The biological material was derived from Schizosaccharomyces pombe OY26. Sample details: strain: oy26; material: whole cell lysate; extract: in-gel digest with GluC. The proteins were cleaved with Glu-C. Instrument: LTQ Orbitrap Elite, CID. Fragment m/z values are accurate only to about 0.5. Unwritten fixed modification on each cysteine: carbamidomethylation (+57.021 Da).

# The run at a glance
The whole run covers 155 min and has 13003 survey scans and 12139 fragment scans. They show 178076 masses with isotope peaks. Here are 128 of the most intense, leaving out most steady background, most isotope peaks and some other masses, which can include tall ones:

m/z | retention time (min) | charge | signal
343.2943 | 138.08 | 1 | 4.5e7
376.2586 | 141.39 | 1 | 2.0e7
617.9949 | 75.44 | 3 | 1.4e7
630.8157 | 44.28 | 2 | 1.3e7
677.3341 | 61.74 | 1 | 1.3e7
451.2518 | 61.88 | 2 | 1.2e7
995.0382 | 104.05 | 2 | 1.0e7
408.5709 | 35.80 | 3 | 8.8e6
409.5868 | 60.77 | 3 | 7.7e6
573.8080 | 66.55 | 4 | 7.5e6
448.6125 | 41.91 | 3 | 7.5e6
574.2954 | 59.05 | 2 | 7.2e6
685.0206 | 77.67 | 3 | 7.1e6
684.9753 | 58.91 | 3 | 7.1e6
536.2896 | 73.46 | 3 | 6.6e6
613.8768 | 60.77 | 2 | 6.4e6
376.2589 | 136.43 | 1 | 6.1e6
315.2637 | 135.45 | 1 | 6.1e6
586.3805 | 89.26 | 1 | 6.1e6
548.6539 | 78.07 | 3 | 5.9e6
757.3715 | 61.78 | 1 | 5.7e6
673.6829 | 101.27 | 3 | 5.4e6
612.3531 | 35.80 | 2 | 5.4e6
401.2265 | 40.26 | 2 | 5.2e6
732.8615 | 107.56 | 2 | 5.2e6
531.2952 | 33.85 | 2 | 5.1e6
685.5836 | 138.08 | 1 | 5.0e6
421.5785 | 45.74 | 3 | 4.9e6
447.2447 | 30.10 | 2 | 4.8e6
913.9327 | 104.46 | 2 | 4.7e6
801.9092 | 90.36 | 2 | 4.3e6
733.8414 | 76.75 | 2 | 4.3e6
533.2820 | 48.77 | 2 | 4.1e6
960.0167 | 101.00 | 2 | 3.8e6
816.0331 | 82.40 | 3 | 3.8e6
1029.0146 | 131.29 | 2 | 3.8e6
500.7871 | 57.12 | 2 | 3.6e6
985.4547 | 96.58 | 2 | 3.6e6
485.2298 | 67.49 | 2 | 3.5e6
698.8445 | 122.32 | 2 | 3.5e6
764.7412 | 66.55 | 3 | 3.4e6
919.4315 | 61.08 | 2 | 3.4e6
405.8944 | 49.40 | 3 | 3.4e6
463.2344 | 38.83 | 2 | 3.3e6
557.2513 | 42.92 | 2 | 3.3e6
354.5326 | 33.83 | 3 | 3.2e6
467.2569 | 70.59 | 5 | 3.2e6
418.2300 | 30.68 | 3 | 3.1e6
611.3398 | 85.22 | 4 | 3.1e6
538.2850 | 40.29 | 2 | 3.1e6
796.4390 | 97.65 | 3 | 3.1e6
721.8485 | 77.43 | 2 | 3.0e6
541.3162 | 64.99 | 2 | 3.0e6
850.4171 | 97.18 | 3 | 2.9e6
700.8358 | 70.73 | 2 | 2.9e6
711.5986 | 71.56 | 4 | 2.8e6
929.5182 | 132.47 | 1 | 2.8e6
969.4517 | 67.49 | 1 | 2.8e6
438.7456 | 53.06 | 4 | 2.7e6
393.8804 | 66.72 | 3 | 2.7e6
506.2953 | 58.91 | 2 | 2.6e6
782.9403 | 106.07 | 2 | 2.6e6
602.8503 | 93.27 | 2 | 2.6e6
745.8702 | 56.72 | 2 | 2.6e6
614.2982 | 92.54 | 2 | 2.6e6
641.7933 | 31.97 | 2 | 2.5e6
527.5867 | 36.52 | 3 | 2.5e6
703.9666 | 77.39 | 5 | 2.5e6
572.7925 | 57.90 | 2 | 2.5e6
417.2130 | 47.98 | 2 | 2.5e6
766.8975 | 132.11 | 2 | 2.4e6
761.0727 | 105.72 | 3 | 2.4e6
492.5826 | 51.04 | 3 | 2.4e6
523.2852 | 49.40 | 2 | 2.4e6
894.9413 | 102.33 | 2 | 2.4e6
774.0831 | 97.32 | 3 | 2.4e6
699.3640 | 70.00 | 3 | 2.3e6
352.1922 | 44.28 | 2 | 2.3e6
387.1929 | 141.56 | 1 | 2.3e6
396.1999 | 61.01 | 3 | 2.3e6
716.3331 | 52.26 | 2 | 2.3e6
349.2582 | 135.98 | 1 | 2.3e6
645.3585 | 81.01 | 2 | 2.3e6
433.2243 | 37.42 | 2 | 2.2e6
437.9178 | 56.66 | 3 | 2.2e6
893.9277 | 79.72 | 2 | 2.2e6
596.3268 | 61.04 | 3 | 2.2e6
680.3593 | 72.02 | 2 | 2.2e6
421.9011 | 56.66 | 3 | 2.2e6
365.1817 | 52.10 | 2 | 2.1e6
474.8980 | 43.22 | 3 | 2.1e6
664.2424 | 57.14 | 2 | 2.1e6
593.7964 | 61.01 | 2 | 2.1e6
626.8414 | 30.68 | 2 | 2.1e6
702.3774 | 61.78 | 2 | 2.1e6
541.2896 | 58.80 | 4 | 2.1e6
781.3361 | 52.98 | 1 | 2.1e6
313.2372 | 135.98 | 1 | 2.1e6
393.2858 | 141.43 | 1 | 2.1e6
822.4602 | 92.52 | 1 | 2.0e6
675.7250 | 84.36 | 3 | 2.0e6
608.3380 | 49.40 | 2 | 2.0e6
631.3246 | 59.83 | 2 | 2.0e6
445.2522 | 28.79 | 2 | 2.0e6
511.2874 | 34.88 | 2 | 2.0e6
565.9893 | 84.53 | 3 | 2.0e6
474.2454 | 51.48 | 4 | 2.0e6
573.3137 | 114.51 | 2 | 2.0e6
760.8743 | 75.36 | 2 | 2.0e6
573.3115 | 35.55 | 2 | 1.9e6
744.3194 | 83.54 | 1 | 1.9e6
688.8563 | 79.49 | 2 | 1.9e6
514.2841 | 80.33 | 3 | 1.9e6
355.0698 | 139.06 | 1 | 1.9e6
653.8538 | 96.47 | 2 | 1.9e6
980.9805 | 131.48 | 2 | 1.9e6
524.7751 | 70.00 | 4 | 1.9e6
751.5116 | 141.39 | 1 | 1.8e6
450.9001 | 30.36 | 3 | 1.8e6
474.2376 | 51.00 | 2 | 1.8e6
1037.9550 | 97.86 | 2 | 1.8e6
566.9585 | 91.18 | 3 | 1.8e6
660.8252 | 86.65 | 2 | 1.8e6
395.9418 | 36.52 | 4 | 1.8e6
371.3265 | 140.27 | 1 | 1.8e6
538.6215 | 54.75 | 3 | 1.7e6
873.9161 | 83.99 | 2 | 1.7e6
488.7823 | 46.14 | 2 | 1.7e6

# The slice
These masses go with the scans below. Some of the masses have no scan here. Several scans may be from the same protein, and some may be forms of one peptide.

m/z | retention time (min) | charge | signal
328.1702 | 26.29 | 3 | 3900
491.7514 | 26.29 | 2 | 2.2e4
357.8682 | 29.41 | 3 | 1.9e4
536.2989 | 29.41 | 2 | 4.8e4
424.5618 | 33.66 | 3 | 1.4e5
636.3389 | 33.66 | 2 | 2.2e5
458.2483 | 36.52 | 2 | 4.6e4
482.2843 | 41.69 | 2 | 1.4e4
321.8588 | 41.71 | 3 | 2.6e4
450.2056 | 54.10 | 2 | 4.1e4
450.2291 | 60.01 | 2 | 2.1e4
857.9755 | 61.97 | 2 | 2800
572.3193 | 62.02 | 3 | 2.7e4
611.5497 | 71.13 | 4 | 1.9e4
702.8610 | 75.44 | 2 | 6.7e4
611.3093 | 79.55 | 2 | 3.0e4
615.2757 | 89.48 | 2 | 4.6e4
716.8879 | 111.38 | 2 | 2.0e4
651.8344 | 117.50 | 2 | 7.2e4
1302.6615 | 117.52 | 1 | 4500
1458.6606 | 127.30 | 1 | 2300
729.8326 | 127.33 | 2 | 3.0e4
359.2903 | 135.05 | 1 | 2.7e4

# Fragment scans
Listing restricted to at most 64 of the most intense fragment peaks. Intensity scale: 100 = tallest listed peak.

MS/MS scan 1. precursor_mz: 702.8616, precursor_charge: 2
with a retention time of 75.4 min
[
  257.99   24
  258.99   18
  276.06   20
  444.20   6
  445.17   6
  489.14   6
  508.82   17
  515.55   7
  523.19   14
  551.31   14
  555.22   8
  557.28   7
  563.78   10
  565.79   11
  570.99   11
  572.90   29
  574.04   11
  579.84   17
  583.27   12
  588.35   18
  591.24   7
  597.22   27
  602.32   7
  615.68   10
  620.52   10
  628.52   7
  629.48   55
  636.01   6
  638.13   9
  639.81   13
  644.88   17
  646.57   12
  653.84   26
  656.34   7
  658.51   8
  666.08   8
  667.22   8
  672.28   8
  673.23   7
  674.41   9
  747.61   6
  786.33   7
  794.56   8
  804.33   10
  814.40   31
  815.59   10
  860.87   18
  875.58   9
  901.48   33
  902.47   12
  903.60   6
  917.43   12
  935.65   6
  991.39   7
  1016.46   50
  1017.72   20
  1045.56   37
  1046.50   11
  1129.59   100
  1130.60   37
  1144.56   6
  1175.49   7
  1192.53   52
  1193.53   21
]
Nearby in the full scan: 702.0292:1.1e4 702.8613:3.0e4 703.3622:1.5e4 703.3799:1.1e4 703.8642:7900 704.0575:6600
Peak identities: y2 +QE at 276.06, y5 +SDI at 591.24, y8 +MRI at 991.39, y11 +GGS at 1192.53, y11(2+) at 597.22, y12(2+) +V at 646.57, b8 at 814.40, b9 +S at 901.48, b10 +D at 1016.46, b10(2+) at 508.82, b11 +I at 1129.59, b12(2+) +Q at 629.48, y2-H2O at 257.99, y11-NH3 at 1175.49, b8+i at 815.59, b9+i at 902.47, b11+i at 1130.60, y11+i at 1193.53
Candidate peptides:
1) IVGGSMRISDIQE [99%]

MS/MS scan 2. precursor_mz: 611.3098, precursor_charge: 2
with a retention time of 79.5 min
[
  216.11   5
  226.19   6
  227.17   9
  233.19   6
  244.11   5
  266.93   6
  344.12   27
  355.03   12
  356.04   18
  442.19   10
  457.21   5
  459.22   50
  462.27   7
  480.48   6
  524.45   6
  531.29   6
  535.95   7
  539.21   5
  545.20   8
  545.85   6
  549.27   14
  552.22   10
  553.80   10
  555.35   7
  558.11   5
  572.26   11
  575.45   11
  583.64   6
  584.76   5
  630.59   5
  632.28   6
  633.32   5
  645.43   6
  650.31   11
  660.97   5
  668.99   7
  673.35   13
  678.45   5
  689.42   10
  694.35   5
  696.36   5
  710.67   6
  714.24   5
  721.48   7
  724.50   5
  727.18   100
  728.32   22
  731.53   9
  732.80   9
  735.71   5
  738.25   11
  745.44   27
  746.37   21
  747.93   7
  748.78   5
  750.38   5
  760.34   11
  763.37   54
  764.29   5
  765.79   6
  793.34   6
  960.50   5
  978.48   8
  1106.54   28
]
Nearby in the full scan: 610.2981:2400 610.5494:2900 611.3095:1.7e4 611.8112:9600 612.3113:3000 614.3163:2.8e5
Peak identities: y2 +QP at 244.11, y4 +SQ at 459.22, y5 +I at 572.26, y6 +T at 673.35, y7 +S at 760.34, b4 at 462.27, b5 +S at 549.27, b6 +T at 650.31, b7 +I at 763.37, b9 +SQ at 978.48, b10 +Q at 1106.54, y2-H2O at 226.19, y2-NH3 at 227.17, y4-NH3 at 442.19, y5-NH3 at 555.35, b5-H2O at 531.29, b6-H2O at 632.28, b7-H2O at 745.44, b9-H2O at 960.50, b7+i at 764.29
Candidate peptides:
1) LSNFSTISQQP [99%]

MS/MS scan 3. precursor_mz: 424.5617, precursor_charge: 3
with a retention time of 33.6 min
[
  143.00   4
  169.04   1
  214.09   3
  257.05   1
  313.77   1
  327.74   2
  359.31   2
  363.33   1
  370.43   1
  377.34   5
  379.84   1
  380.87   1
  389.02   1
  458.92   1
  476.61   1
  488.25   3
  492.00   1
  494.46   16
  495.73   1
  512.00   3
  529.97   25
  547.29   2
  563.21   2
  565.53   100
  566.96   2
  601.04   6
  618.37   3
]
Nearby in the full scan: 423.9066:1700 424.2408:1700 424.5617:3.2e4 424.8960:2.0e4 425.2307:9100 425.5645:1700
Peak identities: y6 at 618.37, y10(2+) at 494.46, y11(2+) +A at 529.97, y12(2+) +A at 565.53, y12(3+) at 377.34, y13(2+) +A at 601.04, b2 +AA at 143.00, b3 +A at 214.09
Candidate peptides:
1) AAAAARAAAAKEAE [95%]

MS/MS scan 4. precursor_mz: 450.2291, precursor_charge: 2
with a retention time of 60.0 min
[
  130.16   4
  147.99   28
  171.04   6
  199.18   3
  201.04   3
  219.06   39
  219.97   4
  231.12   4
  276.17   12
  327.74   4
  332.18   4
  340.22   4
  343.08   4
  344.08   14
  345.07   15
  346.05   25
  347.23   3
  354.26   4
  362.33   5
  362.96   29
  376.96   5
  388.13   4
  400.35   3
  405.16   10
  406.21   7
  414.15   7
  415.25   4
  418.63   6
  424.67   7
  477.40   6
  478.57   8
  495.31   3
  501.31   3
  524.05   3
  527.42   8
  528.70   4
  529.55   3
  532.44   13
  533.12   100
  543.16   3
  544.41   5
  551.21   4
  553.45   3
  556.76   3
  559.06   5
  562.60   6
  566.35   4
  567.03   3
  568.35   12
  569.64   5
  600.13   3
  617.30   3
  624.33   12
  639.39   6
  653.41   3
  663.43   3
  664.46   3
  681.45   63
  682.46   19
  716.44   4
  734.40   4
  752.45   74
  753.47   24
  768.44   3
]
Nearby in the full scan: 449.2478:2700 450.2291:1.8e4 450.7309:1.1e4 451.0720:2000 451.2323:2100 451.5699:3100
Peak identities: y1 +E at 147.99, y2 +A at 219.06, y3 +I at 332.18, y4 +Y at 495.31, y5 +E at 624.33, y6 +K at 752.45, b2 +FK at 276.17, b3 +E at 405.16, b4 +Y at 568.35, b5 +I at 681.45, y1-H2O at 130.16, b3-NH3 at 388.13, b4-NH3 at 551.21, b5-H2O at 663.43, a5 at 653.41, b5+i at 682.46, y6+i at 753.47
Candidate peptides:
1) FKEYIAE [98%]

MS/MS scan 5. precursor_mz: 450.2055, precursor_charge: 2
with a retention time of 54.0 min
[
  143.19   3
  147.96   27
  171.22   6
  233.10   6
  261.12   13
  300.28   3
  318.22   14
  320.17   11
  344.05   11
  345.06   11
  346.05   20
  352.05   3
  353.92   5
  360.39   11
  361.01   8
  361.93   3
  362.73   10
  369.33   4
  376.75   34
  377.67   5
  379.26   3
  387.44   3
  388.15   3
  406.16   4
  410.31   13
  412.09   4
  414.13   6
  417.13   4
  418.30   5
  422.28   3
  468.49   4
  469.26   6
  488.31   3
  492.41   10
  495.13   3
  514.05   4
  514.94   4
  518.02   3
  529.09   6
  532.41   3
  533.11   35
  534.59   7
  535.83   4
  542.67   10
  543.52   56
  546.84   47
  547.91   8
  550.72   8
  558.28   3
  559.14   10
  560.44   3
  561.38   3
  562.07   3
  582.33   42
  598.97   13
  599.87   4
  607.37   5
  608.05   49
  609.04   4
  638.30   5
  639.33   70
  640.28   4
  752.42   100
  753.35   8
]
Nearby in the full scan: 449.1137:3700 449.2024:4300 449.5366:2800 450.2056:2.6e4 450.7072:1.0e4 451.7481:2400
Peak identities: y2 +LE at 261.12, y3 +G at 318.22, y5 +GL at 488.31, b5 at 469.26, b6 +L at 582.33, b7 +G at 639.33, b7(2+) at 320.17, b8 +L at 752.42, b8(2+) at 376.75, y3-H2O at 300.28, b7+i at 640.28, b8+i at 753.35
Candidate peptides:
1) HGGCGLGLE [99%]

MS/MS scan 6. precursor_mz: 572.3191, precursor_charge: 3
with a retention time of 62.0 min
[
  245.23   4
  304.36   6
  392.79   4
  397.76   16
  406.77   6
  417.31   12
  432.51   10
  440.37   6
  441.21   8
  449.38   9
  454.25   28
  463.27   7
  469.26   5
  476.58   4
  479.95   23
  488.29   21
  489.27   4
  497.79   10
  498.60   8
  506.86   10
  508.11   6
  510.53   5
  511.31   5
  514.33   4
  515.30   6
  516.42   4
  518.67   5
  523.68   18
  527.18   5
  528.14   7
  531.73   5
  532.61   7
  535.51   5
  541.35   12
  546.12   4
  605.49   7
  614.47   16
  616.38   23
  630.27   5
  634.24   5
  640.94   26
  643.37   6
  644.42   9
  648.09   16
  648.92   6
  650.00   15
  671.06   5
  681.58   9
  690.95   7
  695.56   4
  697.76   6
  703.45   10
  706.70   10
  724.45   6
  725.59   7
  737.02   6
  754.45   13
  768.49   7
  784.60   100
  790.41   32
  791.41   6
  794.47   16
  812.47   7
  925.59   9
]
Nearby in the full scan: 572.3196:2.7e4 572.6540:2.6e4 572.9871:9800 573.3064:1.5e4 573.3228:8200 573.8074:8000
Peak identities: y3 +LRE at 417.31, y4 +A at 488.29, y6 +GA at 616.38, y7 +S at 703.45, y8 +S at 790.41, b5 at 469.26, b7 +QQ at 725.59, b8 +S at 812.47, b8(2+) at 406.77, b9 +I at 925.59, b9(2+) at 463.27, b10(2+) +S at 506.86, b13(2+) +SGA at 614.47, b14(2+) +A at 650.00, b15(2+) +L at 706.70, b16(2+) +R at 784.60, b16(3+) at 523.68, b8-H2O at 794.47, b8-H2O(2+) at 397.76, b10-H2O(2+) at 497.79, b14-H2O(2+) at 640.94, y5-H2O or b11-H2O(2+) at 541.35, y4+i at 489.27, y8+i at 791.41
Candidate peptides:
1) GVKIAQQSISSGAALRE [99%]

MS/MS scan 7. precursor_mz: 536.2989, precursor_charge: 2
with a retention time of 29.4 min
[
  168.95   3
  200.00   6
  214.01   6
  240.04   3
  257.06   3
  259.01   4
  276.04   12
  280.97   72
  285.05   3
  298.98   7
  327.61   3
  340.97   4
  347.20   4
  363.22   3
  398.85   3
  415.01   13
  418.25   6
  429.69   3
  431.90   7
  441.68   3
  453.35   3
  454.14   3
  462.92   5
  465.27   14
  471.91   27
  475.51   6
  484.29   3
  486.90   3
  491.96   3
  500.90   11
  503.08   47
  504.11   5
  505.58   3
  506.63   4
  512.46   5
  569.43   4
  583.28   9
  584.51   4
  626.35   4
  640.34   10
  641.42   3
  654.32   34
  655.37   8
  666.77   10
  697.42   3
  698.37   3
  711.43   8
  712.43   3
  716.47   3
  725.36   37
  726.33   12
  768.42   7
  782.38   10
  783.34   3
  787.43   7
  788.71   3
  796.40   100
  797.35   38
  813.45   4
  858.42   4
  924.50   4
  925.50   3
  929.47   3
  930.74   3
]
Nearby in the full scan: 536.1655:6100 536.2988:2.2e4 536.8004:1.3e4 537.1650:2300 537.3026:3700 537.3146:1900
Compared with scan 3, the neutral mass is about 200.08 Da lighter. Shared peaks include that scan's b3. Shifted by that mass, divided by the ion's charge: scan 3's y6 to 418.25 (y4 here), y11(2+) to 429.69 (y9(2+) here), y12(2+) to 465.27 (y10(2+) here), y13(2+) to 500.90 (y11(2+) here).
Peak identities: y2 +KE at 276.04, y3 +A at 347.20, y4 +A at 418.25, y6(2+) +AA at 280.97, y8 +AR at 787.43, y9 +A at 858.42, y9(2+) at 429.69, y10 +A at 929.47, y10(2+) at 465.27, y11(2+) +A at 500.90, b3 +AAA at 214.01, b4 +A at 285.05, b7 +ARA at 583.28, b8 +A at 654.32, b9 +A at 725.36, b10 +A at 796.40, b11 +K at 924.50, a6 at 484.29, a8 at 626.35, a10 at 768.42, b8+i at 655.37, b9+i at 726.33, b10+i at 797.35
Candidate peptides:
1) AAAAARAAAAKE [99%]

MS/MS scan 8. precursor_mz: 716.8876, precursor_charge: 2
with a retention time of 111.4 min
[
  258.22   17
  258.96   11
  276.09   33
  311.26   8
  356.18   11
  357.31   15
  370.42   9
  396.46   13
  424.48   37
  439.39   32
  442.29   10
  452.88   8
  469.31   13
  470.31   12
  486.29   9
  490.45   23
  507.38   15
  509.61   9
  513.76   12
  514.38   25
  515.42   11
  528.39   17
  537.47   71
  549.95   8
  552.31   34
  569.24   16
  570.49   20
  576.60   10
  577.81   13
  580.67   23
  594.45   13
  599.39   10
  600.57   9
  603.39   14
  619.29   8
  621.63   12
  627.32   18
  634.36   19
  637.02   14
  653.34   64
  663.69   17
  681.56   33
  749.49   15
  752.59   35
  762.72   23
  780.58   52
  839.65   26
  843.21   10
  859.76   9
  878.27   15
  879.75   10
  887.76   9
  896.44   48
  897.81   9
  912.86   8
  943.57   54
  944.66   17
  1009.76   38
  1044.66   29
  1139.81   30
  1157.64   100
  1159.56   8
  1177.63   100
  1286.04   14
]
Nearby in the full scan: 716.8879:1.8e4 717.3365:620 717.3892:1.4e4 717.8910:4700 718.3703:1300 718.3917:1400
Peak identities: y2 +QE at 276.09, y4 +TI at 490.45, y5 +Y at 653.34, y6 +V at 752.59, y7 +S at 839.65, y8 +G at 896.44, y9 +L at 1009.76, y11 +PA at 1177.63, b5 at 424.48, b6 +L at 537.47, b7 +G at 594.45, b8 +S at 681.56, b9 +V at 780.58, b10 +Y at 943.57, b11 +T at 1044.66, b12 +I at 1157.64, y2-H2O at 258.22, b7-H2O at 576.60, b9-H2O at 762.72, b12-H2O at 1139.81, a5 at 396.46, a6 at 509.61, b10+i at 944.66
Candidate peptides:
1) AALPALGSVYTIQE [99%]

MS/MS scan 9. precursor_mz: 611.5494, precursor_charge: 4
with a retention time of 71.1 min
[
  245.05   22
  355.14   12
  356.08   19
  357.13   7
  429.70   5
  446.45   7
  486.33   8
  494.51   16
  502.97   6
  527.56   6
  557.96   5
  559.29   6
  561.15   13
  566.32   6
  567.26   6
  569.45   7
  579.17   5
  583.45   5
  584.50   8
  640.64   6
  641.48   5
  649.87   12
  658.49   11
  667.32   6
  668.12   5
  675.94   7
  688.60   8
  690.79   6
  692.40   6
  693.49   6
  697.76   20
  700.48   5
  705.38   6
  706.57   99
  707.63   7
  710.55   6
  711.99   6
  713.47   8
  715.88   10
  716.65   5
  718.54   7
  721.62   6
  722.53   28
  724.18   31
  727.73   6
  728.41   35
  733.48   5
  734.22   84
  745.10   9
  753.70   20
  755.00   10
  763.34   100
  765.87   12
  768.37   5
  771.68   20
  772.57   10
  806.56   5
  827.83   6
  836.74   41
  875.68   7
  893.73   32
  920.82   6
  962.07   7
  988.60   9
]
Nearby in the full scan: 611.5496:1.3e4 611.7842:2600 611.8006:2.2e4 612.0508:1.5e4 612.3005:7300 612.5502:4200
Peak identities: y2 +PE at 245.05, y12(2+) at 706.57, y13(2+) +L at 763.34, y14(2+) +F at 836.74, y15(2+) +N at 893.73, y20(3+) at 771.68, b4 at 486.33, b6 +TA at 658.49, b3-H2O at 355.14, b12-H2O(2+) at 688.60
Candidate peptides:
1) MKLLTANFLNCSNKKCTSSPE [99%]

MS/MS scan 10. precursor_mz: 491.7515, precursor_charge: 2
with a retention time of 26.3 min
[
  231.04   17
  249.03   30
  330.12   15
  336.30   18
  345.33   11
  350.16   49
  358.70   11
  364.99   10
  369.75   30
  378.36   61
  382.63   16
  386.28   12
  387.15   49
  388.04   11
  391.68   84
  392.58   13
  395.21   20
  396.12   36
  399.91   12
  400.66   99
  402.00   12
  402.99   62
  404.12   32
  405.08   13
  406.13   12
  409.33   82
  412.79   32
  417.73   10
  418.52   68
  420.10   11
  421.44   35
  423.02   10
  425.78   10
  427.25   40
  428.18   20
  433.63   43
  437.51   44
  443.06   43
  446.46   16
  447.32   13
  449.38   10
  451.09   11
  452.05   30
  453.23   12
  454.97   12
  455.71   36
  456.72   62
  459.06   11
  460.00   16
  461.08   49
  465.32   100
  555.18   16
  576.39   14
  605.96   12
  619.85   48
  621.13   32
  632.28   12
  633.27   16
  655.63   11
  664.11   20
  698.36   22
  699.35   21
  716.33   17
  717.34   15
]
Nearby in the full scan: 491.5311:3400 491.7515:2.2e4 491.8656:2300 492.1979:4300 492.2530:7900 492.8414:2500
Peak identities: y2 +TE at 249.03, y3 +T at 350.16, y6 +KYG at 698.36, b4 at 576.39, b5 +G at 633.27, b3-H2O at 395.21, b6-H2O at 716.33
Candidate peptides:
1) QRKYGTTE [98%]

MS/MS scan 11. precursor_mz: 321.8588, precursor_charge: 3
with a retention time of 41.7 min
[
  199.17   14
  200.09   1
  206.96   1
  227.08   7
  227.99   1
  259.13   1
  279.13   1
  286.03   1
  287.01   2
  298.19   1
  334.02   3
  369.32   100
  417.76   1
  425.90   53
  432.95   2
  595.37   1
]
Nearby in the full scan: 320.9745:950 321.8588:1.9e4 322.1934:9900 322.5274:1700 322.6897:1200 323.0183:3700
Peak identities: y5(2+) at 334.02, y7(2+) +LA at 425.90, b2 +LL at 227.08, a2 or y4(3+) at 199.17, y6(2+) or b4 at 369.32
Candidate peptides:
1) LLAAYKRE [99%]

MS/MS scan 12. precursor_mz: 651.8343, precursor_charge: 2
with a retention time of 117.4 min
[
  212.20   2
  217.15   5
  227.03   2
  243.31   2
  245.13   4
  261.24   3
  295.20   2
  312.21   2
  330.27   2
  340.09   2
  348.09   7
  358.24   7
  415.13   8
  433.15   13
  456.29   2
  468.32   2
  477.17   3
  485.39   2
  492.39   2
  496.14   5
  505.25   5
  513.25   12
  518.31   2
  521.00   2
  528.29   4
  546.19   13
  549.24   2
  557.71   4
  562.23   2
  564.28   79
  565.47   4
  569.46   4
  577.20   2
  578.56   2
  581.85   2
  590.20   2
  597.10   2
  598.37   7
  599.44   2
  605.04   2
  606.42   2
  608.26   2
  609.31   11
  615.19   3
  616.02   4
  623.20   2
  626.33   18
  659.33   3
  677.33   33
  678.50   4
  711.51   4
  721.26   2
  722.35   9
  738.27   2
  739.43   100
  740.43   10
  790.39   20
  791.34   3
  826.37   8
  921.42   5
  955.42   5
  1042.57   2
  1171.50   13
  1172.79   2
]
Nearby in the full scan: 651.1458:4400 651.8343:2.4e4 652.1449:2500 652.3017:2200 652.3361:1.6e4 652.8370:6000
Peak identities: y2 +EI at 261.24, y3 +S at 348.09, y4 +E at 477.17, y5 +S at 564.28, y6 +L at 677.33, y7 +L at 790.39, y8 +M at 921.42, b5 at 513.25, b6 +L at 626.33, b7 +L at 739.43, b8 +S at 826.37, b9 +E at 955.42, b11 +SE at 1171.50, y5-H2O at 546.19, y6-H2O at 659.33, b5-NH3 at 496.14, b6-H2O at 608.26, b6-NH3 at 609.31, b7-NH3 at 722.35, a6 at 598.37, y5+i at 565.47, y6+i at 678.50, b7+i at 740.43, y7+i at 791.34
Candidate peptides:
1) GIPNMLLSESEI [99%]

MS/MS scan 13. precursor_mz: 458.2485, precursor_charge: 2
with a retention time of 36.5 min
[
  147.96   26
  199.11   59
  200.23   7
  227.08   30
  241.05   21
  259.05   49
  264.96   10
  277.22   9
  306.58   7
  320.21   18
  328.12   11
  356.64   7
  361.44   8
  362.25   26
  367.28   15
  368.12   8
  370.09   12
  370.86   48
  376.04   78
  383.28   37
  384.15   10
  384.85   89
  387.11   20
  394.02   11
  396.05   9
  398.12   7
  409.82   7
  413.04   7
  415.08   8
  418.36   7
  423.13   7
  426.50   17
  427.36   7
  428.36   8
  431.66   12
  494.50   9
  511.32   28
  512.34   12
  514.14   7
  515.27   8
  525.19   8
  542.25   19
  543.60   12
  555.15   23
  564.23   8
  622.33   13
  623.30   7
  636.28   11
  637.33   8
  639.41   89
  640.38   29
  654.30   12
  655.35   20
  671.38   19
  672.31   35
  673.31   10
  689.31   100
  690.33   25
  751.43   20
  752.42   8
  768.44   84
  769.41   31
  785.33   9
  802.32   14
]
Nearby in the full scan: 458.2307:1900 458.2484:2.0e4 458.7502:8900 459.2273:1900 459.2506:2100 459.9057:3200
Peak identities: y1 +E at 147.96, y2 +E at 277.22, y5 +RQQ at 689.31, y6 +L at 802.32, b2 +LL at 227.08, b3 +R at 383.28, b4 +Q at 511.32, b5 +Q at 639.41, b6 +E at 768.44, b6(2+) at 384.85, y2-H2O at 259.05, y3-H2O at 387.11, y4-H2O at 515.27, y5-NH3 at 672.31, y6-NH3 at 785.33, b5-NH3 at 622.33, b6-NH3 at 751.43, a2 at 199.11, b3+i at 384.15, b4+i at 512.34, b5-NH3+i at 623.30, b5+i at 640.38, y5-NH3+i at 673.31, y5+i at 690.33, b6-NH3+i at 752.42, b6+i at 769.41
Candidate peptides:
1) LLRQQEE [99%]

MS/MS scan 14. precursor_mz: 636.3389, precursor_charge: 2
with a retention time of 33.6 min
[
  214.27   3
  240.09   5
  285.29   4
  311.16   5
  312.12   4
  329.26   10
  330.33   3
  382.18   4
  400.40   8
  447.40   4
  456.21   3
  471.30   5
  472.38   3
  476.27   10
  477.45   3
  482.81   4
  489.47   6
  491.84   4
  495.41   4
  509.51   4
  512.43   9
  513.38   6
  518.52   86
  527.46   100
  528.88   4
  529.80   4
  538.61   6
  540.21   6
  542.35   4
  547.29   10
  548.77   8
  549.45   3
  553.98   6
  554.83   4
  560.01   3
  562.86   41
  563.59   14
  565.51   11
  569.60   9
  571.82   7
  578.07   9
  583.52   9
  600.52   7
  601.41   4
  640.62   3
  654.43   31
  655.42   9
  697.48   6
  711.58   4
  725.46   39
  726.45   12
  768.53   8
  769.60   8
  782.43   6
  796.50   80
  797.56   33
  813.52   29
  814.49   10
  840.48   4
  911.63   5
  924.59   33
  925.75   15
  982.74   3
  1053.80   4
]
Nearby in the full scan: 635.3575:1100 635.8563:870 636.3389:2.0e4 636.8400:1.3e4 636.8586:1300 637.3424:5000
Compared with scan 7, the neutral mass is about 200.08 Da heavier. Recurring here: scan 7's b3, b4, b7, b8, b9, b10 and b11. Moved by the same mass: scan 7's y2 to 476.27 (y4 here), y3 to 547.29 (y5 here).
Peak identities: y4 at 476.27, y5 +A at 547.29, b3 +AAA at 214.27, b4 +A at 285.29, b6 +AR at 512.43, b7 +A at 583.52, b8 +A at 654.43, b9 +A at 725.46, b10 +A at 796.50, b11 +K at 924.59, b12(2+) +E at 527.46, b13(2+) +A at 562.86, b6-NH3 at 495.41, a9 at 697.48, a10 at 768.53, y12(2+) or b7-H2O at 565.51, y4+i at 477.45, b8+i at 655.42, b9+i at 726.45, b10+i at 797.56, b11+i at 925.75
Candidate peptides:
1) AAAAARAAAAKEAE [99%]

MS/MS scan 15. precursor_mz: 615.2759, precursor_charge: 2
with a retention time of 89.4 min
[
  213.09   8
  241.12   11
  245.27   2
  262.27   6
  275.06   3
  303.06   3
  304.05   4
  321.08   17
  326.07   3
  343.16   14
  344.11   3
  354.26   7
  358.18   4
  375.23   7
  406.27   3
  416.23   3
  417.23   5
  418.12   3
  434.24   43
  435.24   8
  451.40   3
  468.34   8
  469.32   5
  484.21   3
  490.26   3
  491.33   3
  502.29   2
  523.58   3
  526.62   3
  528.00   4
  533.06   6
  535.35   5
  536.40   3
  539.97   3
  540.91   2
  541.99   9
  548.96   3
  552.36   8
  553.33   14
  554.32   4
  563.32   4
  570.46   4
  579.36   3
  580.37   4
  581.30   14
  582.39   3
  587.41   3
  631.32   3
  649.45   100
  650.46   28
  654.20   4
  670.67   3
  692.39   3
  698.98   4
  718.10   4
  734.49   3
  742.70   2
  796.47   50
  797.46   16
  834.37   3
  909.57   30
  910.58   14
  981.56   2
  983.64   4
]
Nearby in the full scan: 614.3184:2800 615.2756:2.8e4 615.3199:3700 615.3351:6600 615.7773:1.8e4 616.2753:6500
Peak identities: y4 at 552.36, y5 +P at 649.45, y6 +F at 796.47, y7 +L at 909.57, b2 +CC at 321.08, b3 +L at 434.24, b4 +F at 581.30, b6 +PR at 834.37, b7 +F at 981.56, b8(2+) +T at 541.99, y5-H2O at 631.32, b2-H2O at 303.06, b3-H2O at 416.23, b4-H2O at 563.32, a3 at 406.27, a4 at 553.33, b3+i at 435.24, b4+i at 582.39, y5+i at 650.46, y6+i at 797.46, y7+i at 910.58
Candidate peptides:
1) CCLFPRFTE [99%]

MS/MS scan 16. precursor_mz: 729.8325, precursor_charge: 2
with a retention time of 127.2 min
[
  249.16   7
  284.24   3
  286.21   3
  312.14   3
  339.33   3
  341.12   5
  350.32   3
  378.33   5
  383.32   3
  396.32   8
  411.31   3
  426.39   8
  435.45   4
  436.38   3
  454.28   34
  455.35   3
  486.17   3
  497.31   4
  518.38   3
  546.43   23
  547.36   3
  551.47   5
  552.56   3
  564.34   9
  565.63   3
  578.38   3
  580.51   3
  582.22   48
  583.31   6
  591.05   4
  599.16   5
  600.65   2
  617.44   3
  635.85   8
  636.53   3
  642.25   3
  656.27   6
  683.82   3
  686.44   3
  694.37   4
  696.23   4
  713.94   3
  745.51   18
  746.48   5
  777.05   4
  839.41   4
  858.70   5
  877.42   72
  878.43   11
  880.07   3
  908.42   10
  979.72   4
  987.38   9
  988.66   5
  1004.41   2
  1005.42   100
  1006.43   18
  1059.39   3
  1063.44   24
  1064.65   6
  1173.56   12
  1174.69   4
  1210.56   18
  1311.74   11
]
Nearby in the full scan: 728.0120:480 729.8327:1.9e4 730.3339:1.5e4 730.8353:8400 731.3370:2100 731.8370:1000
Peak identities: y2 +TE at 249.16, y3 +F at 396.32, y4 +W at 582.22, y5 +Y at 745.51, y6 +Y at 908.42, y7 +P at 1005.42, y9 +PA at 1173.56, b3 +GID at 286.21, b4 +P at 383.32, b5 +A at 454.28, b6 +P at 551.47, b8 +YY at 877.42, b9 +W at 1063.44, b10 +F at 1210.56, b11 +T at 1311.74, y3-H2O at 378.33, y4-H2O at 564.34, y7-H2O at 987.38, b7-H2O at 696.23, a5 at 426.39, a7 at 686.44, b5+i at 455.35, y4+i at 583.31, y5+i at 746.48, b8+i at 878.43, y7+i at 1006.43, y9+i at 1174.69
Candidate peptides:
1) GIDPAPYYWFTE [99%]

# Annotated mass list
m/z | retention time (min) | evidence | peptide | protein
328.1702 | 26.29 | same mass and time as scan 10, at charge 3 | QRKYGTTE | nrs1
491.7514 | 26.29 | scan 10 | QRKYGTTE | nrs1
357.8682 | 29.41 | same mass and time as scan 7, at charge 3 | AAAAARAAAAKE | nrs1
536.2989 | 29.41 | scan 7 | AAAAARAAAAKE | nrs1
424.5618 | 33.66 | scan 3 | AAAAARAAAAKEAE | nrs1
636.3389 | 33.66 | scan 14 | AAAAARAAAAKEAE | nrs1
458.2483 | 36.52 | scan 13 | LLRQQEE | ncb2
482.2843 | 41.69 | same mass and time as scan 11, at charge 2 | LLAAYKRE | nrs1
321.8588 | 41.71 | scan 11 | LLAAYKRE | nrs1
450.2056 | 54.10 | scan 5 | HGGCGLGLE | nrs1
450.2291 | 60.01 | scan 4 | FKEYIAE | ncb2
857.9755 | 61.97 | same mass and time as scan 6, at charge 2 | GVKIAQQSISSGAALRE | trp4
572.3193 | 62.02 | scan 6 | GVKIAQQSISSGAALRE | trp4
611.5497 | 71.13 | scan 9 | MKLLTANFLNCSNKKCTSSPE | trm112
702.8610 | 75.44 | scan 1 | IVGGSMRISDIQE | nrs1
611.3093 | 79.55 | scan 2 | LSNFSTISQQP | trp4
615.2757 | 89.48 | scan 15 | CCLFPRFTE | nrs1
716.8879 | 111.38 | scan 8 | AALPALGSVYTIQE | nrs1
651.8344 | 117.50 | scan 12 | GIPNMLLSESEI | trm112
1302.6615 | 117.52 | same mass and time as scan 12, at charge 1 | GIPNMLLSESEI | trm112
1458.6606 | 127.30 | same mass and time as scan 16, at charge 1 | GIDPAPYYWFTE | nrs1
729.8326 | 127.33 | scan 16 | GIDPAPYYWFTE | nrs1
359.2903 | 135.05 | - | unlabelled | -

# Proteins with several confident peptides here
- Scans 1, 3, 5, 7, 8, 10, 11, 14, 15 and 16: 9 peptides of Probable asparagine--tRNA ligase, cytoplasmic (nrs1, O94567). These scans cover residues 94-107, 325-338, 492-541 and 556-564 of its 568 residues.
- Scans 2 and 6: 2 peptides of Anthranilate phosphoribosyltransferase (trp4, O60122). These scans cover residues 327-354 of its 354 residues.
- Scans 4 and 13: 2 peptides of Negative cofactor 2 complex subunit beta (ncb2, O14348). These scans cover residues 80-86 and 118-124 of its 161 residues.
- Scans 9 and 12: 2 peptides of Multifunctional methyltransferase subunit trm112 (trm112, Q09723). These scans cover residues 1-21 and 115-126 of its 126 residues.